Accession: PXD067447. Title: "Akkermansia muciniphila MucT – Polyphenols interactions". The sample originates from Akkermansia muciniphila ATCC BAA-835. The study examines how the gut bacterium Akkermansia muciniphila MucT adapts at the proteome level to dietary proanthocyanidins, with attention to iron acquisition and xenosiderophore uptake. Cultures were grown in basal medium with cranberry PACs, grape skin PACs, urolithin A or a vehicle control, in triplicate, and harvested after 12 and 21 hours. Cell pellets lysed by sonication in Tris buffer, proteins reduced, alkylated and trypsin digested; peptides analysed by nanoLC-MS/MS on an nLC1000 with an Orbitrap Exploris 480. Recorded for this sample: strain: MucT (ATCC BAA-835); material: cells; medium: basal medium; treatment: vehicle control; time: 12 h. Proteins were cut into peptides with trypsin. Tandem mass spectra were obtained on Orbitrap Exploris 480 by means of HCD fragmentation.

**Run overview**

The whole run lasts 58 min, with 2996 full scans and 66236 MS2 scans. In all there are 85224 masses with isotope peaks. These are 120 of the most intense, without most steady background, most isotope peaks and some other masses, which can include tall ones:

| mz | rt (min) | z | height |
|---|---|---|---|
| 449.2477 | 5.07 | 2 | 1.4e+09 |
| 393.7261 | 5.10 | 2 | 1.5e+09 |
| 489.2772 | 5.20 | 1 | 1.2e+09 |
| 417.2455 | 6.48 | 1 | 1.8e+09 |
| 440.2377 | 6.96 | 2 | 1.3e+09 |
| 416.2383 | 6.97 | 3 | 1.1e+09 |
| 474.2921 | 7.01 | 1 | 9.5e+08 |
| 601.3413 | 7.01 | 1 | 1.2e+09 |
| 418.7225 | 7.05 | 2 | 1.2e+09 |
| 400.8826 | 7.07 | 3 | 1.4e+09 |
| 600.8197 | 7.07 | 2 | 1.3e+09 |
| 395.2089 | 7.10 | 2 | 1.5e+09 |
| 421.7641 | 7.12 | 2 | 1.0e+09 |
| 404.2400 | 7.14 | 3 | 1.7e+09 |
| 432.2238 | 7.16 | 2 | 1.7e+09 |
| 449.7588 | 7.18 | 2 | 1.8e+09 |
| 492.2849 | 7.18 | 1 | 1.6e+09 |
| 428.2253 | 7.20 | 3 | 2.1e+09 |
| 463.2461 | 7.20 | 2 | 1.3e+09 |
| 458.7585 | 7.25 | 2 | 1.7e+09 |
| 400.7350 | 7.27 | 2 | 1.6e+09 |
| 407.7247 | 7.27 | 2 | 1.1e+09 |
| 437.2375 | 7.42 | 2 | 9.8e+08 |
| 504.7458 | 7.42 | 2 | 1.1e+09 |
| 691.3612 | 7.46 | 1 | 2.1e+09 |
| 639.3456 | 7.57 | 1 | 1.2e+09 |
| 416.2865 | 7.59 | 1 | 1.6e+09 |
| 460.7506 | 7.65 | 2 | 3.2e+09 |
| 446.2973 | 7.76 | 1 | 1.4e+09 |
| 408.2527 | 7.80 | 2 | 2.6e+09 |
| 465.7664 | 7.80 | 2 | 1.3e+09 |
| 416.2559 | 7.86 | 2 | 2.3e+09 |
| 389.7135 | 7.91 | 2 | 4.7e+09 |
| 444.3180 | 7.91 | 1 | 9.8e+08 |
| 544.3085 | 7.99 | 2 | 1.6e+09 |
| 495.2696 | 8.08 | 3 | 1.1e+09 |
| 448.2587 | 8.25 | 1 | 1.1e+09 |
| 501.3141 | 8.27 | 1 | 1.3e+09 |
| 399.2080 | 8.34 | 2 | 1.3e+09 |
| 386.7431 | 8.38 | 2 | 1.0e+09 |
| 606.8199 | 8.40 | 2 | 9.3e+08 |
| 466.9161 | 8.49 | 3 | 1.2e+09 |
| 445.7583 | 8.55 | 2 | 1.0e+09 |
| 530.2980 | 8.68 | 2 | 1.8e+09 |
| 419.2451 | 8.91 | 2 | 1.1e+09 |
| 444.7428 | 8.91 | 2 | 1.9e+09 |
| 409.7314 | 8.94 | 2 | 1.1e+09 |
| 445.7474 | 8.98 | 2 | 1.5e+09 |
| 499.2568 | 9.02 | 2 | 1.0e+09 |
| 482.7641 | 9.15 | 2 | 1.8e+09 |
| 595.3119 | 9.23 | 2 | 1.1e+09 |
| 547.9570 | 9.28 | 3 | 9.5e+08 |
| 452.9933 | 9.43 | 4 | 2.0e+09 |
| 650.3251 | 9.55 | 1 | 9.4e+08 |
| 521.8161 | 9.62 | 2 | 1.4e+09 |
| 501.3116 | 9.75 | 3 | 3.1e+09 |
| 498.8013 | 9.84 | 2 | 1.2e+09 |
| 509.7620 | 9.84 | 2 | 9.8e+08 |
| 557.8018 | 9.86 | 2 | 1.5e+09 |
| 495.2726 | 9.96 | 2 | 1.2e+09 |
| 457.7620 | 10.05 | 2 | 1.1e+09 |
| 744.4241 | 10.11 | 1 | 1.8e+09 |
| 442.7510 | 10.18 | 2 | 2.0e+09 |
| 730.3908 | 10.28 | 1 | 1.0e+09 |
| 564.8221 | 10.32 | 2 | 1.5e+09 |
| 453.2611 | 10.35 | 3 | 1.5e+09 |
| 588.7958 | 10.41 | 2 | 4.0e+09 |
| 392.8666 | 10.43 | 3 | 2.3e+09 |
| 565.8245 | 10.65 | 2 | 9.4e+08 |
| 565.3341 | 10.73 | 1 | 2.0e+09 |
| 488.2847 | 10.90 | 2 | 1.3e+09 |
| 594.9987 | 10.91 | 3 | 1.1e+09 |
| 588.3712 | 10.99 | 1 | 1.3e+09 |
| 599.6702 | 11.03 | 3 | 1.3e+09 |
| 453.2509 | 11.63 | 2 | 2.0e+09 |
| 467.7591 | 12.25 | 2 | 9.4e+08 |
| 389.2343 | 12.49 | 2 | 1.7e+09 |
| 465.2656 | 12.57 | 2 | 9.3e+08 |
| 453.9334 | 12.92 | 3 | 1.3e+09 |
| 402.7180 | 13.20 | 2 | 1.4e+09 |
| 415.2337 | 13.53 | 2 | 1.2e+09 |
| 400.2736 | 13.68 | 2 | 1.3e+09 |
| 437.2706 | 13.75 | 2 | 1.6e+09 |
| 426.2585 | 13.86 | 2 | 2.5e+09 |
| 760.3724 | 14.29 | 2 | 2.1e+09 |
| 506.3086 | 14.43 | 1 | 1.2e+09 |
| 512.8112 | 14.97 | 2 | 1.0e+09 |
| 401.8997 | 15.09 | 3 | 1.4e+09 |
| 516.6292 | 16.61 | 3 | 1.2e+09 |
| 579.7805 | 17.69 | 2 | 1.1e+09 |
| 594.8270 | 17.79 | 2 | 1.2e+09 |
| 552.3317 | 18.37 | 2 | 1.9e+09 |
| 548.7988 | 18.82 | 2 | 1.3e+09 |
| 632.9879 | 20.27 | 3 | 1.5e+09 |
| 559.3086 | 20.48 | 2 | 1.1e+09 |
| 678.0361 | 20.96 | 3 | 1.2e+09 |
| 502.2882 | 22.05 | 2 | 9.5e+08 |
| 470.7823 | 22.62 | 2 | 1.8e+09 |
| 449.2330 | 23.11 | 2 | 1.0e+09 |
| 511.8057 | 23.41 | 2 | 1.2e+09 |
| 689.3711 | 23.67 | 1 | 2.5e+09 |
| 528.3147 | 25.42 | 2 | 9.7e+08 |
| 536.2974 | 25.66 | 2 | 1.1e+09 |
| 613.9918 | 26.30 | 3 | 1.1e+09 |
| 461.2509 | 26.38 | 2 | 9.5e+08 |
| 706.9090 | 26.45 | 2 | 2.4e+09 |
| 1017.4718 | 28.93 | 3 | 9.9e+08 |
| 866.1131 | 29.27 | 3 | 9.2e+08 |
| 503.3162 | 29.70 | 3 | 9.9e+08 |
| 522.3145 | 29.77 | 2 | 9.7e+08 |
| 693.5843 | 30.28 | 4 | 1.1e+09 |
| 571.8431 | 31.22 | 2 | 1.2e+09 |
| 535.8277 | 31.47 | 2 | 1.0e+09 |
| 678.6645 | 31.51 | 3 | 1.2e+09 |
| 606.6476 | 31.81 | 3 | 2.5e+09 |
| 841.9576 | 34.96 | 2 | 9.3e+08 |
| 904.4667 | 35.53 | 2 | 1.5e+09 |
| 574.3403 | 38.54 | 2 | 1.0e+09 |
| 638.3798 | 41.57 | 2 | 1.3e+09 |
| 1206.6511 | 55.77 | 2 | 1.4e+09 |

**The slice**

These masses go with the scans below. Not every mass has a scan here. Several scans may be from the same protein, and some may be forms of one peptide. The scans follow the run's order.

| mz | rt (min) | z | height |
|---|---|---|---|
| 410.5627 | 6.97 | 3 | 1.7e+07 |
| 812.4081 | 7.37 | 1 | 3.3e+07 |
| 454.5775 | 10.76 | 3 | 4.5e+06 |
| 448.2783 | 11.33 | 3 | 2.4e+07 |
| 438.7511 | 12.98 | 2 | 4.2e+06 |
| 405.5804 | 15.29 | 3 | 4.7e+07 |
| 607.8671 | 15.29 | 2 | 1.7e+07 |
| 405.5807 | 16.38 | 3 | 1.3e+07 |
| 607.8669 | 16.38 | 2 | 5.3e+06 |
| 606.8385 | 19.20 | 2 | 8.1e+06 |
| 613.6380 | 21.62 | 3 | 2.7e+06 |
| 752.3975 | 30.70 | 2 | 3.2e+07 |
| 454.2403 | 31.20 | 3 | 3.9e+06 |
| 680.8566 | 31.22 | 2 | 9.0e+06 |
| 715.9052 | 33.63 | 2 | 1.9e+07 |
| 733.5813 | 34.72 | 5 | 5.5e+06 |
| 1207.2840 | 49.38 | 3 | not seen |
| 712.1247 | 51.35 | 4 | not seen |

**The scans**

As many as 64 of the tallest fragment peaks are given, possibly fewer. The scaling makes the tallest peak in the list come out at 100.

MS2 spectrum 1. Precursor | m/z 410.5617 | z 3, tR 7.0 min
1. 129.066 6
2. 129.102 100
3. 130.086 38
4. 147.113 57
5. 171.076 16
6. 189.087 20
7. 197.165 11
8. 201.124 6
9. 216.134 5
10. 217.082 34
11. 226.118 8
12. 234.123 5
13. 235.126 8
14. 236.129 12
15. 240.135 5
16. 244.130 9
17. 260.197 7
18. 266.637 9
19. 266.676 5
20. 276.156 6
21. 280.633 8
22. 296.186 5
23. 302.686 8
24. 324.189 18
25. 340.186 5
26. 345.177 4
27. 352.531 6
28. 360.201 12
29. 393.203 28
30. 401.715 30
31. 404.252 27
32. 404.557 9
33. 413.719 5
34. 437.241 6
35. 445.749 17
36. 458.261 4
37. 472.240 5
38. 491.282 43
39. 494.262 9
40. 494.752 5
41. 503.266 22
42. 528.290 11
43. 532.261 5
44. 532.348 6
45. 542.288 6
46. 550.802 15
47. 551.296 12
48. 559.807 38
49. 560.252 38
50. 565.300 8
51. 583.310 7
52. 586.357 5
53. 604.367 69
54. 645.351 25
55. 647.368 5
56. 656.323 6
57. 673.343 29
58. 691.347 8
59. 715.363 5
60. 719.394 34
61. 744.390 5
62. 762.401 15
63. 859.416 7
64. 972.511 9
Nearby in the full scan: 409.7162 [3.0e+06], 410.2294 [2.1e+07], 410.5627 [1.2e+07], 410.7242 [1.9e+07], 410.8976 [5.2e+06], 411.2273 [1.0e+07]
Fragment assignments: y1 at 147.113, y2 at 260.197, y4 at 404.252, b6 at 656.323, b7^2 at 413.719, b10^2 at 542.288, y1-H2O at 129.102, y1-NH3 at 130.086, p-H2O^3 at 404.557
Leading candidate: PCRELGK[Acetyl]SGLK - tentative
Protein: Aldo/keto reductase (CXT95_07120, A0AAX0WKG5), if the peptide is right

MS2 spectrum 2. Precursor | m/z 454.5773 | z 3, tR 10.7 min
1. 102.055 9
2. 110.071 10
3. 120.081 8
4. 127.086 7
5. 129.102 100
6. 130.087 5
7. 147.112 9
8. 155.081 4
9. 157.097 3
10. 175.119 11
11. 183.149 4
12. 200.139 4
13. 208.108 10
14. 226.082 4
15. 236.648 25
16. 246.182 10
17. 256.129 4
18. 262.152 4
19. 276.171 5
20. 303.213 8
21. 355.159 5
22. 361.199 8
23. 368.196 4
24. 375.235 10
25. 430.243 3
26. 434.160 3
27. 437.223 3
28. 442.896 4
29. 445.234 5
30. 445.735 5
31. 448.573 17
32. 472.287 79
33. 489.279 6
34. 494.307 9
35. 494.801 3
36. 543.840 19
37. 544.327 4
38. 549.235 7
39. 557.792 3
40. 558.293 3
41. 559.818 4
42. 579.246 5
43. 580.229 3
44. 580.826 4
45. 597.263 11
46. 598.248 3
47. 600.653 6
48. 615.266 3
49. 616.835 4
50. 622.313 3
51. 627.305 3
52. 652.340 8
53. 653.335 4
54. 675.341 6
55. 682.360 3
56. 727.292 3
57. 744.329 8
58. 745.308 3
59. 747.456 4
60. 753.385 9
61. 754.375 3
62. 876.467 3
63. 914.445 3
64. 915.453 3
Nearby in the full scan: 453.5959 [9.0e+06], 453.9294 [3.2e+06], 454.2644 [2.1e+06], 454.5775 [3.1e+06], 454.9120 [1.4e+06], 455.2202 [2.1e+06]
Fragment assignments: y1 at 175.119, y2 at 262.152, y3 at 375.235, y4 at 472.287, y4^2 at 236.648, y6 at 747.456, y9^2 at 559.818, y10^2 at 616.835, b2-H2O at 226.082, b5-H2O at 597.263, b5-NH3 at 598.248, b6-H2O at 744.329, b6-NH3 at 745.308, a1 at 102.055, p-H2O^3 at 448.573, imm F at 120.081
Leading candidate: ENNKEFKPLSR - firm
Protein: Two component, sigma54 specific, transcriptional regulator, Fis family (Amuc_0312, B2UMU8)

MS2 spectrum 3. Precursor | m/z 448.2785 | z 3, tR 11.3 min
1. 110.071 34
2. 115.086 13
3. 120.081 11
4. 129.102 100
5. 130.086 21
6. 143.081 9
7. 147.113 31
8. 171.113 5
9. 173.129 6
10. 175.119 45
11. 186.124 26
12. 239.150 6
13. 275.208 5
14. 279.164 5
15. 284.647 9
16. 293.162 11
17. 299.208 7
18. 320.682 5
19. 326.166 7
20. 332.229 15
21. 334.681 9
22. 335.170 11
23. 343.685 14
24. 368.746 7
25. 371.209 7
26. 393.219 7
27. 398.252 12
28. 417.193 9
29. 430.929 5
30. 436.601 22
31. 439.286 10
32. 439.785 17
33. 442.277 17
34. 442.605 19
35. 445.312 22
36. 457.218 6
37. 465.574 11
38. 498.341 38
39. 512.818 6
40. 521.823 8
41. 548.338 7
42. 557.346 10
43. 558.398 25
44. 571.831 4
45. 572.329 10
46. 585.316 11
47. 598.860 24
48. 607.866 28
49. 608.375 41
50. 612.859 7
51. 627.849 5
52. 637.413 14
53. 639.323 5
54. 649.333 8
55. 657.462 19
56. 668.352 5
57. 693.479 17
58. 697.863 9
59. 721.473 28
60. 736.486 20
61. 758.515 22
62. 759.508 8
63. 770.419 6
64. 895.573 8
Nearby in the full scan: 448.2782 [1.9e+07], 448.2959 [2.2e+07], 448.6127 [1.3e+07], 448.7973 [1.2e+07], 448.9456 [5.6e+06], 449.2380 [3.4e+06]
Fragment assignments: y1 at 147.113, y2 at 275.208, y3 at 332.229, y4 at 445.312, y5 at 558.398, y6 at 657.462, y7 at 758.515, y8 at 895.573, y9^2 at 521.823, y10^2 at 557.346, y11^2 at 607.866, b5 at 585.316, b5^2 at 293.162, b6^2 at 343.685, b7^2 at 393.219, b11^2 at 598.860, y1-H2O at 129.102, y1-NH3 at 130.086, y8-H2O^2 at 439.286, y9-H2O^2 at 512.818, y10-H2O^2 at 548.338, b5-NH3^2 at 284.647, b6-H2O at 668.352, b6-H2O^2 at 334.681, b6-NH3^2 at 335.170, p-H2O^3 at 442.277, p-NH3^3 at 442.605, int(LG) at 171.113, int(GK) at 186.124, int(LGK) at 299.208, int(TAFH) at 457.218, imm H at 110.071, imm F at 120.081
Leading candidate: KTAFHTVILGKK - firm
Protein: MnmC-like methyltransferase domain-containing protein (Amuc_0693, B2UPZ5)

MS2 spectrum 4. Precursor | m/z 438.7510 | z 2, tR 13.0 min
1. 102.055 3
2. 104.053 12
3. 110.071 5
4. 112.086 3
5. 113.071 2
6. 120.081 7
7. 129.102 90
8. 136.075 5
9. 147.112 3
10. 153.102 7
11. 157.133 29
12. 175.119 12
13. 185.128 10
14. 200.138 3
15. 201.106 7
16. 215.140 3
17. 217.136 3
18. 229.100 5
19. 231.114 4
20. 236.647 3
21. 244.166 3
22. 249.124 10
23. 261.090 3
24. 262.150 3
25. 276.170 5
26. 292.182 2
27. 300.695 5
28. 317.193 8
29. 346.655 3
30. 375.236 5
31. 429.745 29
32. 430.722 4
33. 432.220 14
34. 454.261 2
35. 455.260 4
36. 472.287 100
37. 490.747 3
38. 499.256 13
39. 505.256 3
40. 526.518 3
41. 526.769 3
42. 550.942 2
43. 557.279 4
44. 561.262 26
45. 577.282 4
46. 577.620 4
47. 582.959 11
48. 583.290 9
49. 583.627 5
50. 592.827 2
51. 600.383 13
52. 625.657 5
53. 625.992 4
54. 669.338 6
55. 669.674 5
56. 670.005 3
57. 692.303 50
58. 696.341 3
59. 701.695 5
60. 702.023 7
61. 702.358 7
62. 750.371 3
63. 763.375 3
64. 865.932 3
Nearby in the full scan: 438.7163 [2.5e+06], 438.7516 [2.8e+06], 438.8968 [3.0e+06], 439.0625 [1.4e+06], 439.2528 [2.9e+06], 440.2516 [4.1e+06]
Relative to scan 2, this peptide measures about 485.22 Da lighter. The peaks in common include scan 2's y1, y2, y3, y4 and y4^2.
Fragment assignments: y1 at 175.119, y2 at 262.150, y3 at 375.236, y4 at 472.287, y4^2 at 236.647, y5 at 600.383, y5^2 at 300.695, y4-NH3 at 455.260, y5-NH3^2 at 292.182, a1 at 102.055, a2 at 249.124, p-H2O^2 at 429.745, imm R-NH3 at 112.086, imm F at 120.081
Leading candidate: EFKPLSR - firm
Protein: Two component, sigma54 specific, transcriptional regulator, Fis family (Amuc_0312, B2UMU8)
Looks chimeric with: ALMEDAAR (2+), giving b2 at 185.128, y3 at 317.193, y4 at 432.220, y5 at 561.262, y6 at 692.303

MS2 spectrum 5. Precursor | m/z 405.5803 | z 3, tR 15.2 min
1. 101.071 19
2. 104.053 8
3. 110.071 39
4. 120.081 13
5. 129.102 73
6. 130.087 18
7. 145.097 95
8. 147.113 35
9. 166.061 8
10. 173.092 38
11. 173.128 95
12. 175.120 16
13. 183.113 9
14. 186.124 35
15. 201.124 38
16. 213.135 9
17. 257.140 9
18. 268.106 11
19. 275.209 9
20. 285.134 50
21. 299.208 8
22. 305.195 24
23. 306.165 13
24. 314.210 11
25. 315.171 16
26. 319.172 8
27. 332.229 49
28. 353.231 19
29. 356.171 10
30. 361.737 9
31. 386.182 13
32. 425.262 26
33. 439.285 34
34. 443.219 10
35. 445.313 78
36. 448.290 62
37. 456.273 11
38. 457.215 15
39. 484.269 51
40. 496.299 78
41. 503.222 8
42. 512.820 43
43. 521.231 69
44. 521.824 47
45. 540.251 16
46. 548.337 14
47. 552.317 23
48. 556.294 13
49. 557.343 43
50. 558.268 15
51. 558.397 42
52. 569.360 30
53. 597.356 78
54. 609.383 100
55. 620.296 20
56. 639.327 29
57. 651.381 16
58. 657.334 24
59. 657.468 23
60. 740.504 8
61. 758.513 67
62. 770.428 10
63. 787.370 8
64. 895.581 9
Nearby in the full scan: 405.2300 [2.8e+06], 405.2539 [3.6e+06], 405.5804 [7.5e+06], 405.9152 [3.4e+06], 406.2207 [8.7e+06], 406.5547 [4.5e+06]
Relative to scan 3, the neutral mass is about 128.09 Da lighter. Shared peaks include that scan's y2, y3, y4, y5, y6, y7, y9^2 and y10^2. Moved by the same mass: that scan's b5 to 457.215 (b4 here).
Fragment assignments: y1 at 147.113, y2 at 275.209, y3 at 332.229, y4 at 445.313, y5 at 558.397, y6 at 657.468, y7 at 758.513, y8^2 at 448.290, y9^2 at 521.824, y10^2 at 557.343, b2 at 173.092, b4 at 457.215, b5 at 558.268, b6 at 657.334, y1-H2O at 129.102, y1-NH3 at 130.087, y7-H2O at 740.504, y8-H2O^2 at 439.285, y9-H2O^2 at 512.820, y10-H2O^2 at 548.337, b5-H2O at 540.251, b6-H2O at 639.327, a2 at 145.097, int(TV-CO) at 173.128, int(TV-H2O) at 183.113, int(GK) at 186.124, int(TV) at 201.124, int(FH-CO) at 257.140, int(FH) at 285.134, int(LGK) at 299.208, int(TVI) at 314.210, int(AFH) at 356.171, int(FHT) at 386.182, imm H at 110.071, imm F at 120.081
Leading candidate: TAFHTVILGKK - firm
Protein: MnmC-like methyltransferase domain-containing protein (Amuc_0693, B2UPZ5)
Looks chimeric with: RPVMLVDSSGR (3+), giving y1 at 175.120, y3 at 319.172, b3 at 353.231, b4 at 484.269, y5 at 521.231, b5 at 597.356, y6 at 620.296

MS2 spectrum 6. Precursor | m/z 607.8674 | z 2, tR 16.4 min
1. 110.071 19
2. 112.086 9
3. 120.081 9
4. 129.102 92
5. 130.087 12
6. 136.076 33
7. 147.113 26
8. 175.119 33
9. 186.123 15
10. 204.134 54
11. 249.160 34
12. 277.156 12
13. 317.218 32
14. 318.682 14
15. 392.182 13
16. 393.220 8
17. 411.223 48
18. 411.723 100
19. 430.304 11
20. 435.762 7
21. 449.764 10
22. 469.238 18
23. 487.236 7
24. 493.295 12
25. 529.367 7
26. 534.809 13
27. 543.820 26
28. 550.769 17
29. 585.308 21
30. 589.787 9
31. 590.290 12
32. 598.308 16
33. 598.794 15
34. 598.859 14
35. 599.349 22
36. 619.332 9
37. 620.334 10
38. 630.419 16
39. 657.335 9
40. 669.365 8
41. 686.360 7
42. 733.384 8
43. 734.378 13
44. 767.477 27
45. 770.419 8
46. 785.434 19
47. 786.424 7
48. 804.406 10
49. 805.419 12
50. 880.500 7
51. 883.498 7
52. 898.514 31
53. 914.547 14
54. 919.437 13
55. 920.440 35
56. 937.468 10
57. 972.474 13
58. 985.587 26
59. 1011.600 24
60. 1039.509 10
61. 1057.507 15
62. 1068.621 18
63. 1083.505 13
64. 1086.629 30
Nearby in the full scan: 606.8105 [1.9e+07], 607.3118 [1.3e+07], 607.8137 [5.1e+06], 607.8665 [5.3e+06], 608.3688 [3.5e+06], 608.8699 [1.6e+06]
Against scan 3, this peptide measures about 128.09 Da lighter. Shared peaks include that scan's b7^2 and y1. Moved by the same mass, divided by the ion's charge: that scan's b11^2 to 534.809 (b10^2 here), y3 to 204.134 (y2 here), y4 to 317.218 (y3 here), y5 to 430.304 (y4 here), y6 to 529.367 (y5 here).
Fragment assignments: y1 at 147.113, y2 at 204.134, y3 at 317.218, y4 at 430.304, y5 at 529.367, y6 at 630.419, y7 at 767.477, y8 at 914.547, y9 at 985.587, y9^2 at 493.295, y10 at 1086.629, y10^2 at 543.820, b6 at 686.360, b7 at 785.434, b7^2 at 393.220, b8 at 898.514, b8^2 at 449.764, b9 at 1011.600, b10 at 1068.621, b10^2 at 534.809, y1-H2O at 129.102, y1-NH3 at 130.087, y2-H2O at 186.123, b8-H2O at 880.500, p-H2O^2 at 598.859, p-NH3^2 at 599.349, imm H at 110.071, imm F at 120.081
Leading candidate: KTAFHTVILGK - firm
Protein: MnmC-like methyltransferase domain-containing protein (Amuc_0693, B2UPZ5)

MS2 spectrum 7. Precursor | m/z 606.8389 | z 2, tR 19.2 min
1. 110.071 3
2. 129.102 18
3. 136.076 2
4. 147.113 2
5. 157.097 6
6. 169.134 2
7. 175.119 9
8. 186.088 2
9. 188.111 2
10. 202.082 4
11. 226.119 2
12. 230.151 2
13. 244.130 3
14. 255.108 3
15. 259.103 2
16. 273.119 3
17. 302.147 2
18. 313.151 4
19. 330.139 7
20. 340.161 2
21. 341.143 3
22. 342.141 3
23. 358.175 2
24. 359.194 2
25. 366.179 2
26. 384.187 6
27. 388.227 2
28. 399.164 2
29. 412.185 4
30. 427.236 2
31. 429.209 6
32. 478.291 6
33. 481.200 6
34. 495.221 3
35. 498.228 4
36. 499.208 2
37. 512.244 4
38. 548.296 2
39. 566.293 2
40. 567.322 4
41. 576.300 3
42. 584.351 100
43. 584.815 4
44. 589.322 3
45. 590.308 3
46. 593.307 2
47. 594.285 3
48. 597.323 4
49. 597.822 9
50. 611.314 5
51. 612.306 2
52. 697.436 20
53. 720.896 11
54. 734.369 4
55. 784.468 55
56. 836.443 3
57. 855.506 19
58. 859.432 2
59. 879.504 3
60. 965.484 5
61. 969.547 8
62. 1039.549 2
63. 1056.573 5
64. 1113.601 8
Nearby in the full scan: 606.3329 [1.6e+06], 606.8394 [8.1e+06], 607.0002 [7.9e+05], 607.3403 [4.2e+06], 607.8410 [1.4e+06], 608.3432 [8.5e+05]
Fragment assignments: y1 at 175.119, y3 at 388.227, y5 at 584.351, y6 at 697.436, y7 at 784.468, y8 at 855.506, y9 at 969.547, y10 at 1056.573, y11 at 1113.601, b2 at 157.097, b3 at 244.130, b4 at 358.175, b5 at 429.209, y5-NH3 at 567.322, y10-NH3 at 1039.549, y11-H2O^2 at 548.296, b3-H2O at 226.119, b4-H2O at 340.161, b4-NH3 at 341.143, b5-NH3 at 412.185, b6-H2O at 498.228, b7-H2O at 611.314, a2 at 129.102, int(NA) at 186.088, int(SN) at 202.082, int(SNA-H2O) at 255.108, int(GSN) at 259.103, int(SNA) at 273.119, int(GSNA) at 330.139
Leading candidate: VGSNASIPVNVR - firm
Protein: Two component, sigma54 specific, transcriptional regulator, Fis family (Amuc_0312, B2UMU8)

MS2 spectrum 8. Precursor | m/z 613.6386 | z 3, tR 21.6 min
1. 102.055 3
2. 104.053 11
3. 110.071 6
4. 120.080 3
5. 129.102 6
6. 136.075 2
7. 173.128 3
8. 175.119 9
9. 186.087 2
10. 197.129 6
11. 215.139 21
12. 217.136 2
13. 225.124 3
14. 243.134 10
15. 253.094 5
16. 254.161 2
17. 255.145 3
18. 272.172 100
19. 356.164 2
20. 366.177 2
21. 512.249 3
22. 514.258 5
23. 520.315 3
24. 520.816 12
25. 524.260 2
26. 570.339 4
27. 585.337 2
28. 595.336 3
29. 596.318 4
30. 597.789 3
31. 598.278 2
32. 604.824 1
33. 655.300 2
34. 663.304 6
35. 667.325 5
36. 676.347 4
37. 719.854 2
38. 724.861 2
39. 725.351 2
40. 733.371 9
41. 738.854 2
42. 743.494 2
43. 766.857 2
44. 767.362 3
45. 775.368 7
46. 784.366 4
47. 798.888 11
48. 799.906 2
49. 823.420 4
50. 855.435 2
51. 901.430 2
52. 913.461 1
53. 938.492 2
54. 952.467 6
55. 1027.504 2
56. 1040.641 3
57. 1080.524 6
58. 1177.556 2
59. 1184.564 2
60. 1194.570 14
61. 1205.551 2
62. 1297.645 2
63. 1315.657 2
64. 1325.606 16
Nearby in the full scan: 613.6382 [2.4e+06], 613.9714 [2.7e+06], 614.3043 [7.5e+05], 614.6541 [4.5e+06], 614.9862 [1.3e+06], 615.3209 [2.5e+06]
Fragment assignments: y1 at 175.119, y2 at 272.172, y4 at 524.260, y8 at 938.492, y11^2 at 676.347, y12^2 at 733.371, y13^2 at 798.888, y14^2 at 855.435, b2 at 243.134, b7 at 901.430, b11 at 1315.657, b13^2 at 784.366, y2-H2O at 254.161, y2-NH3 at 255.145, y7-H2O at 823.420, y12-NH3^2 at 724.861, b2-H2O at 225.124, b3-H2O at 356.164, b10-H2O at 1184.564, b11-H2O at 1297.645, b13-H2O^2 at 775.368, a1 at 102.055, a2 at 215.139, int(HD) at 253.094, int(LHD) at 366.177, int(PGFLHD) at 667.325, imm M at 104.053, imm H at 110.071, imm F at 120.080
Leading candidate: ELMNQERPGFLHDPR - firm
Protein: MnmC-like methyltransferase domain-containing protein (Amuc_0693, B2UPZ5)

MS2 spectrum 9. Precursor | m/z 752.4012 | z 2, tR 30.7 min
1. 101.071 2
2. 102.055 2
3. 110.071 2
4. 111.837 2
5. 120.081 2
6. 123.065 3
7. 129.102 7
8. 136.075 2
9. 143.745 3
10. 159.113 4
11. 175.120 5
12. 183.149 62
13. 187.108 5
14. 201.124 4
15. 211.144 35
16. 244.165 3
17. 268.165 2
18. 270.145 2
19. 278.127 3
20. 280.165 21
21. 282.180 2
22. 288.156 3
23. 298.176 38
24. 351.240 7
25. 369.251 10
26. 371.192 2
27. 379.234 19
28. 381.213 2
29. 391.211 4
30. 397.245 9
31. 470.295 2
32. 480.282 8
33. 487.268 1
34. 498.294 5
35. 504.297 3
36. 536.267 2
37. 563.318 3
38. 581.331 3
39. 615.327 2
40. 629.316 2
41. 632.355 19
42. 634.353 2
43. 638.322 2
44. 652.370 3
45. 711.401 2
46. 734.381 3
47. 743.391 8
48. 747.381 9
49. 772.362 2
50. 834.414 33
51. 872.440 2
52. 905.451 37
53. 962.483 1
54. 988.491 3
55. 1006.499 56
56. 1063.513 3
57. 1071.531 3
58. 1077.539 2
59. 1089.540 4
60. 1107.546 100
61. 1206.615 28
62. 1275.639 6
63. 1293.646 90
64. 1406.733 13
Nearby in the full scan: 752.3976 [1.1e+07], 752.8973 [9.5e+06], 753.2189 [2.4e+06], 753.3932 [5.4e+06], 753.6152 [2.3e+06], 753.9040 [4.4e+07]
Fragment assignments: -
Leading candidate: no confident match

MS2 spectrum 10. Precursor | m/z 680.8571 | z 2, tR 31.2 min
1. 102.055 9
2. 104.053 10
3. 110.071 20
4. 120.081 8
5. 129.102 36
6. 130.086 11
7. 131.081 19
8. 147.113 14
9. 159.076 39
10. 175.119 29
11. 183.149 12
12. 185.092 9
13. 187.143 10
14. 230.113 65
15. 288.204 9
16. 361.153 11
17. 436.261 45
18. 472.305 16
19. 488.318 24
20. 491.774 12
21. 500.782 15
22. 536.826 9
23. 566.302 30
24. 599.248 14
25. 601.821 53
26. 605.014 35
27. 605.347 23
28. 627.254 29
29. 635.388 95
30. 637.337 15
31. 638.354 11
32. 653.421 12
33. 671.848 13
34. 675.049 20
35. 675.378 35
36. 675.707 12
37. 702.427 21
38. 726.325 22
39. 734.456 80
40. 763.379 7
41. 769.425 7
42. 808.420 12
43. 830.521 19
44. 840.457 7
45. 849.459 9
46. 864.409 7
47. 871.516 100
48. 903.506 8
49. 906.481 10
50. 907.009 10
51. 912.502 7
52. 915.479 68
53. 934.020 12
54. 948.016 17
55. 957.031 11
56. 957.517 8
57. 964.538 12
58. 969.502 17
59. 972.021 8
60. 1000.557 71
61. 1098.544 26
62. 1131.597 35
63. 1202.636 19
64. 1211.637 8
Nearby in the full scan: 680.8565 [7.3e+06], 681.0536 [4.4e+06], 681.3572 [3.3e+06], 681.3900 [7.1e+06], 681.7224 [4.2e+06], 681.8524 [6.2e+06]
Fragment assignments: y1 at 175.119, y2 at 288.204, y4 at 488.318, y5 at 635.388, y6 at 734.456, y7 at 871.516, y7^2 at 436.261, y8 at 1000.557, y8^2 at 500.782, y9 at 1131.597, y9^2 at 566.302, y10 at 1202.636, y10^2 at 601.821, y11^2 at 637.337, b2 at 159.076, b3 at 230.113, b4 at 361.153, b6 at 627.254, b7 at 726.325, y8-H2O^2 at 491.774, a2 at 131.081, p-H2O^2 at 671.848, imm E at 102.055, imm M at 104.053, imm H at 110.071, imm F at 120.081
Leading candidate: SAAMEHVFSIIR - firm
Protein: Two component, sigma54 specific, transcriptional regulator, Fis family (Amuc_0312, B2UMU8)
Looks chimeric with: LDALRAEAEELKNRLTAK (3+), giving y1 at 147.113, y6 at 702.427, b7 at 769.425, y7 at 830.521, b8 at 840.457, b9 at 969.502, b10 at 1098.544

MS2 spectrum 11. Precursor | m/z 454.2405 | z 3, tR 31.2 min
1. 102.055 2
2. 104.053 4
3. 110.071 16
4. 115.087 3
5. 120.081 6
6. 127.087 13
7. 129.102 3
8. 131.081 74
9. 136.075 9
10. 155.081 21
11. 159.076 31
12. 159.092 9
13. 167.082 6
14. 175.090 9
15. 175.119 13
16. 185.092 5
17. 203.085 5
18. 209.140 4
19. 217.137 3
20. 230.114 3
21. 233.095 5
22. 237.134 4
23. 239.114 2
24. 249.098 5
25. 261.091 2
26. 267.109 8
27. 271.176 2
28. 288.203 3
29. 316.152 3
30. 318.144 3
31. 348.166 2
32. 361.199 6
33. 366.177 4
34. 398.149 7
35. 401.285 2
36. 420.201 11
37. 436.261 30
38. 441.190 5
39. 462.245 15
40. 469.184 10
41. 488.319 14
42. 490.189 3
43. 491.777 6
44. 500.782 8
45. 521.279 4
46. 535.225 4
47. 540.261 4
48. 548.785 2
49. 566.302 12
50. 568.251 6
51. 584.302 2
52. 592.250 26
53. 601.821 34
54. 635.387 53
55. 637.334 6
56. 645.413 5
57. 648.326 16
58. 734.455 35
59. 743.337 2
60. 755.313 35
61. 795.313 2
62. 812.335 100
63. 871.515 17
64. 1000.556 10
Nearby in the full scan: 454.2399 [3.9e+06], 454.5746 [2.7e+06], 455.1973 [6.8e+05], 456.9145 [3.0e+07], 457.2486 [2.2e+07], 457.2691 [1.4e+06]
Same neutral mass as scan 10, in a different charge state and at about the same time. Shared peaks include that scan's y6, y7, y7^2, y8, y8^2, y9^2, y10^2 and y11^2.
Fragment assignments: y1 at 175.119, y2 at 288.203, y3 at 401.285, y4 at 488.319, y5 at 635.387, y6 at 734.455, y7 at 871.515, y7^2 at 436.261, y8 at 1000.556, y8^2 at 500.782, y9^2 at 566.302, y10^2 at 601.821, y11^2 at 637.334, b2 at 159.076, b3 at 230.114, y2-NH3 at 271.176, y8-H2O^2 at 491.777, a2 at 131.081, int(AM-CO) at 175.090, int(AM) at 203.085, int(HV-CO) at 209.140, int(ME-CO) at 233.095, int(HV) at 237.134, int(EH-CO) at 239.114, int(EH-H2O) at 249.098, int(ME) at 261.091, int(EH) at 267.109, int(EHV-H2O) at 348.166, int(EHV) at 366.177, int(MEH) at 398.149, int(AMEH) at 469.184, imm E at 102.055, imm M at 104.053, imm H at 110.071, imm F at 120.081
Leading candidate: SAAMEHVFSIIR - firm
Protein: Two component, sigma54 specific, transcriptional regulator, Fis family (Amuc_0312, B2UMU8)

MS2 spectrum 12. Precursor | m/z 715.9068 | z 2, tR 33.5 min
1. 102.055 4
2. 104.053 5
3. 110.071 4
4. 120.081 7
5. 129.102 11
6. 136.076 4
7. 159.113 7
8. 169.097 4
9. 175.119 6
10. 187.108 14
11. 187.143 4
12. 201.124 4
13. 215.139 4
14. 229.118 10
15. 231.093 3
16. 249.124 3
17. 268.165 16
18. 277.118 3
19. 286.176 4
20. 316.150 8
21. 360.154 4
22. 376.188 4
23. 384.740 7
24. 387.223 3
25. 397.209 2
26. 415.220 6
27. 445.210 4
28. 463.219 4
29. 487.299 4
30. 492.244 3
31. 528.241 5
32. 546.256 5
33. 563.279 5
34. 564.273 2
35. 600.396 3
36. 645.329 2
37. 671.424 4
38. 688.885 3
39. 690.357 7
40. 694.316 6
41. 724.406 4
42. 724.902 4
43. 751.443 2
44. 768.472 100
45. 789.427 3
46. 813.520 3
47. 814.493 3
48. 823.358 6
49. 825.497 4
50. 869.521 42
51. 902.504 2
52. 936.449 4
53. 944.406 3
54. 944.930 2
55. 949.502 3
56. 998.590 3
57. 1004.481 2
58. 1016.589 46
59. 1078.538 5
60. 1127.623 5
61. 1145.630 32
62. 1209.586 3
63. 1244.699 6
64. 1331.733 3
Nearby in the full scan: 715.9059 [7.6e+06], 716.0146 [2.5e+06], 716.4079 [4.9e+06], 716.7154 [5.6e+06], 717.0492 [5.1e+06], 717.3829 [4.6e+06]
Fragment assignments: y1 at 175.119, y4 at 487.299, y6 at 671.424, y7 at 768.472, y7^2 at 384.740, y8 at 869.521, y9 at 1016.589, y10 at 1145.630, y11 at 1244.699, y12 at 1331.733, b2 at 187.108, b3 at 286.176, b4 at 415.220, y7-NH3 at 751.443, y10-H2O at 1127.623, b2-H2O at 169.097, b3-H2O at 268.165, b4-H2O at 397.209, b6-H2O at 645.329, a2 at 159.113, a4 at 387.223, int(VE-CO) at 201.124, int(VE) at 229.118, int(FT) at 249.124, int(EF) at 277.118, int(SVE) at 316.150, int(VEF) at 376.188, int(SVEF) at 463.219, imm E at 102.055, imm F at 120.081
Leading candidate: VSVEFTPALQIAR - firm
Protein: MnmC-like methyltransferase domain-containing protein (Amuc_0693, B2UPZ5)
Looks chimeric with: KIQTLSYDEMLEMASNGSK (3+), giving y5 at 492.244, y6 at 563.279, y7 at 694.316, y8 at 823.358, y9 at 936.449, b8 at 949.502, b9 at 1078.538, b10 at 1209.586

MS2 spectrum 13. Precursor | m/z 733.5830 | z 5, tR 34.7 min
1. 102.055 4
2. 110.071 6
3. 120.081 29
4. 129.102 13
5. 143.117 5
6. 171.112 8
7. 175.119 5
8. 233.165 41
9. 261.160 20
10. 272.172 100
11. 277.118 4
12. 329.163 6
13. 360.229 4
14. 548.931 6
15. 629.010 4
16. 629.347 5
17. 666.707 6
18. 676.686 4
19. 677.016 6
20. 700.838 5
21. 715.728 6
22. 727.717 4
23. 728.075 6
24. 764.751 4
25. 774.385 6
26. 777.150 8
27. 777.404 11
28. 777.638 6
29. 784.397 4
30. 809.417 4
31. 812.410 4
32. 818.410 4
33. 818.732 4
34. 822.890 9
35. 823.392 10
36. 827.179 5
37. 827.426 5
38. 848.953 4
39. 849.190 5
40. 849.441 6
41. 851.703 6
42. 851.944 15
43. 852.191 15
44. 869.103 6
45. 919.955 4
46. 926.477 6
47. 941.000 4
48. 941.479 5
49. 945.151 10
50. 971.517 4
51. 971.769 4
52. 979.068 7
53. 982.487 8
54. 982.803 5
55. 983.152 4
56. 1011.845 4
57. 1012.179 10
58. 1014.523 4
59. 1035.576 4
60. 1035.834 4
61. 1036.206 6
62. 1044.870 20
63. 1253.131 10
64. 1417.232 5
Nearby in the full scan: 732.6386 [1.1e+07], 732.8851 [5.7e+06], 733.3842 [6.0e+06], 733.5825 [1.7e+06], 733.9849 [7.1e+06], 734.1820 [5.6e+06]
Fragment assignments: y1 at 175.119, y2 at 272.172, y6 at 784.397, y15^2 at 919.955, y19^3 at 818.410, b2 at 261.160, b3 at 360.229, b14^2 at 849.441, a2 at 233.165, int(PCK) at 329.163, imm E at 102.055, imm H at 110.071, imm F at 120.081
Leading candidate: FIVAEPCKPLIYWHKELMNQERPGFLHDPR - good
Protein: MnmC-like methyltransferase domain-containing protein (Amuc_0693, B2UPZ5)

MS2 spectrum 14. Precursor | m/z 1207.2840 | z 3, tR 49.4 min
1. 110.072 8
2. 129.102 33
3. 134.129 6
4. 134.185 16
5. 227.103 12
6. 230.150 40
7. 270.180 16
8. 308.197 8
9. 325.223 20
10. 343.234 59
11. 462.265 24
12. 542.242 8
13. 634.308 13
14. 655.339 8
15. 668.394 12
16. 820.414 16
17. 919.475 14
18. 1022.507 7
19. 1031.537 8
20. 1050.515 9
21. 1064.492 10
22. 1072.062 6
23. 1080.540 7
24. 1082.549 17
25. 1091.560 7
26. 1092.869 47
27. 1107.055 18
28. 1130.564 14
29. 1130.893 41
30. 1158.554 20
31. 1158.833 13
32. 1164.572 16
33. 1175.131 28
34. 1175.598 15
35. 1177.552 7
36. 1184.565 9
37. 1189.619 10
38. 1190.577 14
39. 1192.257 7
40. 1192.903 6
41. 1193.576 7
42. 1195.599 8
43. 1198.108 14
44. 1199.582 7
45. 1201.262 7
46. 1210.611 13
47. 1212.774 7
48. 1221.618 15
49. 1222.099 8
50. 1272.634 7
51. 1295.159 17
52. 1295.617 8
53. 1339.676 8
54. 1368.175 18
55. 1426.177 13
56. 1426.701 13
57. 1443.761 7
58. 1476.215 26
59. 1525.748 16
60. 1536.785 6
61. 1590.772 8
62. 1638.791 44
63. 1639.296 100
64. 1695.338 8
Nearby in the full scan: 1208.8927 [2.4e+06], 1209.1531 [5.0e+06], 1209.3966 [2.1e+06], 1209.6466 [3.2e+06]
Fragment assignments: -
Leading candidate: no confident match
Several fragments fit a peptide of similar m/z: TKLPEVTDFFIDLGMSKEEVEKYVSVGDSVTR (3+), giving b2 at 230.150, b3 at 343.234, y4 at 462.265, b6 at 668.394, y8 at 820.414, b9 at 1031.537, y10 at 1082.549

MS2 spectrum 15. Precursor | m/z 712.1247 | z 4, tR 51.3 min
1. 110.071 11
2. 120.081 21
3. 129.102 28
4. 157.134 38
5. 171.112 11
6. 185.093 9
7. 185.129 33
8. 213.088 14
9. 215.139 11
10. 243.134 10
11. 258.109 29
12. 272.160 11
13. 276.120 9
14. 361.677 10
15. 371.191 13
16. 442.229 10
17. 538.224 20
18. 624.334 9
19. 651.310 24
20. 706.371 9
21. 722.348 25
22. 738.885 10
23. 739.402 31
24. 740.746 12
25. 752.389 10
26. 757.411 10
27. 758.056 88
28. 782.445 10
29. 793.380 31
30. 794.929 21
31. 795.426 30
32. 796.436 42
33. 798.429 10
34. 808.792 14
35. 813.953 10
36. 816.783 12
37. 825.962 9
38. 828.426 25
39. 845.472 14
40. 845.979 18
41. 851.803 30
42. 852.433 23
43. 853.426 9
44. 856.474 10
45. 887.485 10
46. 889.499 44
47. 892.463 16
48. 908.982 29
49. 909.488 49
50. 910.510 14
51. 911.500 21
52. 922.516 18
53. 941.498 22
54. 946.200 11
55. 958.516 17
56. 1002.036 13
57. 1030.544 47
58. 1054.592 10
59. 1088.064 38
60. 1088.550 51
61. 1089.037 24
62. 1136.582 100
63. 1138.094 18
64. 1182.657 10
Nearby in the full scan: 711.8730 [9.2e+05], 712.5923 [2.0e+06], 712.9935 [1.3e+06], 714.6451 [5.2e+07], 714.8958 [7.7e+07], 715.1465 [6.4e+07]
Fragment assignments: y7 at 889.499, y12^2 at 794.929, y13^2 at 852.433, y14^2 at 908.982, y15^2 at 958.516, y16^2 at 1002.036, y17^2 at 1030.544, y18^2 at 1088.064, y19^2 at 1136.582, y19^3 at 758.056, b2 at 185.129, b3 at 272.160, b5-H2O at 442.229, a2 at 157.134, int(SST-H2O) at 258.109, int(SST) at 276.120, imm H at 110.071, imm F at 120.081, y12^2 isotope at 795.426, y14^2 isotope at 909.488
Leading candidate: LASSTLPDGSVLDLWERDGFHFLLR via the M+1 peak - good
Protein: MnmC-like methyltransferase domain-containing protein (Amuc_0693, B2UPZ5)

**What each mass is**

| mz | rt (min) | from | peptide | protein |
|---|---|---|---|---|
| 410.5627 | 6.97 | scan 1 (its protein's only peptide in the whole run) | PCRELGK[Acetyl]SGLK (only a guess) | Aldo/keto reductase (A0AAX0WKG5), if the peptide is right (rests on one peptide) |
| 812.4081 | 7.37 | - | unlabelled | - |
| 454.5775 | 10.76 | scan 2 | ENNKEFKPLSR | Two component, sigma54 specific, transcriptional regulator, Fis family (B2UMU8) |
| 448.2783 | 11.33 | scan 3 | KTAFHTVILGKK | MnmC-like methyltransferase domain-containing protein (B2UPZ5) |
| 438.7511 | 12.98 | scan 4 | EFKPLSR | Two component, sigma54 specific, transcriptional regulator, Fis family (B2UMU8) |
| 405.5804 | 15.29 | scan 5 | TAFHTVILGKK | MnmC-like methyltransferase domain-containing protein (B2UPZ5) |
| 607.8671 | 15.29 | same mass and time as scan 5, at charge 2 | TAFHTVILGKK | MnmC-like methyltransferase domain-containing protein (B2UPZ5) |
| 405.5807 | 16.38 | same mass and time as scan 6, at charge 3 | KTAFHTVILGK | MnmC-like methyltransferase domain-containing protein (B2UPZ5) |
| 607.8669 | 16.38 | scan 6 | KTAFHTVILGK | MnmC-like methyltransferase domain-containing protein (B2UPZ5) |
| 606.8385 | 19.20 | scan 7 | VGSNASIPVNVR | Two component, sigma54 specific, transcriptional regulator, Fis family (B2UMU8) |
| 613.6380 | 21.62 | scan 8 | ELMNQERPGFLHDPR | MnmC-like methyltransferase domain-containing protein (B2UPZ5) |
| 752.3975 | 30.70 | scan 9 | unlabelled | - |
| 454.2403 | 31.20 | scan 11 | SAAMEHVFSIIR | Two component, sigma54 specific, transcriptional regulator, Fis family (B2UMU8) |
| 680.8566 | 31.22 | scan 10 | SAAMEHVFSIIR | Two component, sigma54 specific, transcriptional regulator, Fis family (B2UMU8) |
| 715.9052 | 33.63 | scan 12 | VSVEFTPALQIAR | MnmC-like methyltransferase domain-containing protein (B2UPZ5) |
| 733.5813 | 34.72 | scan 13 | FIVAEPCKPLIYWHKELMNQERPGFLHDPR | MnmC-like methyltransferase domain-containing protein (B2UPZ5) |
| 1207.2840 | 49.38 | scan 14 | unlabelled | - |
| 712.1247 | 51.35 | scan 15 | LASSTLPDGSVLDLWERDGFHFLLR via the M+1 peak | MnmC-like methyltransferase domain-containing protein (B2UPZ5) |

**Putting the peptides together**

- Scans 2, 4, 7, 10 and 11: 4 peptides of Two component, sigma54 specific, transcriptional regulator, Fis family (Amuc_0312, B2UMU8). These scans cover residues 147-158, 267-278 and 335-345 of its 463 residues.
- Scans 3, 5, 6, 8, 12, 13 and 15: 7 peptides of MnmC-like methyltransferase domain-containing protein (Amuc_0693, B2UPZ5). These scans cover residues 7-31, 89-131 and 204-215 of its 226 residues.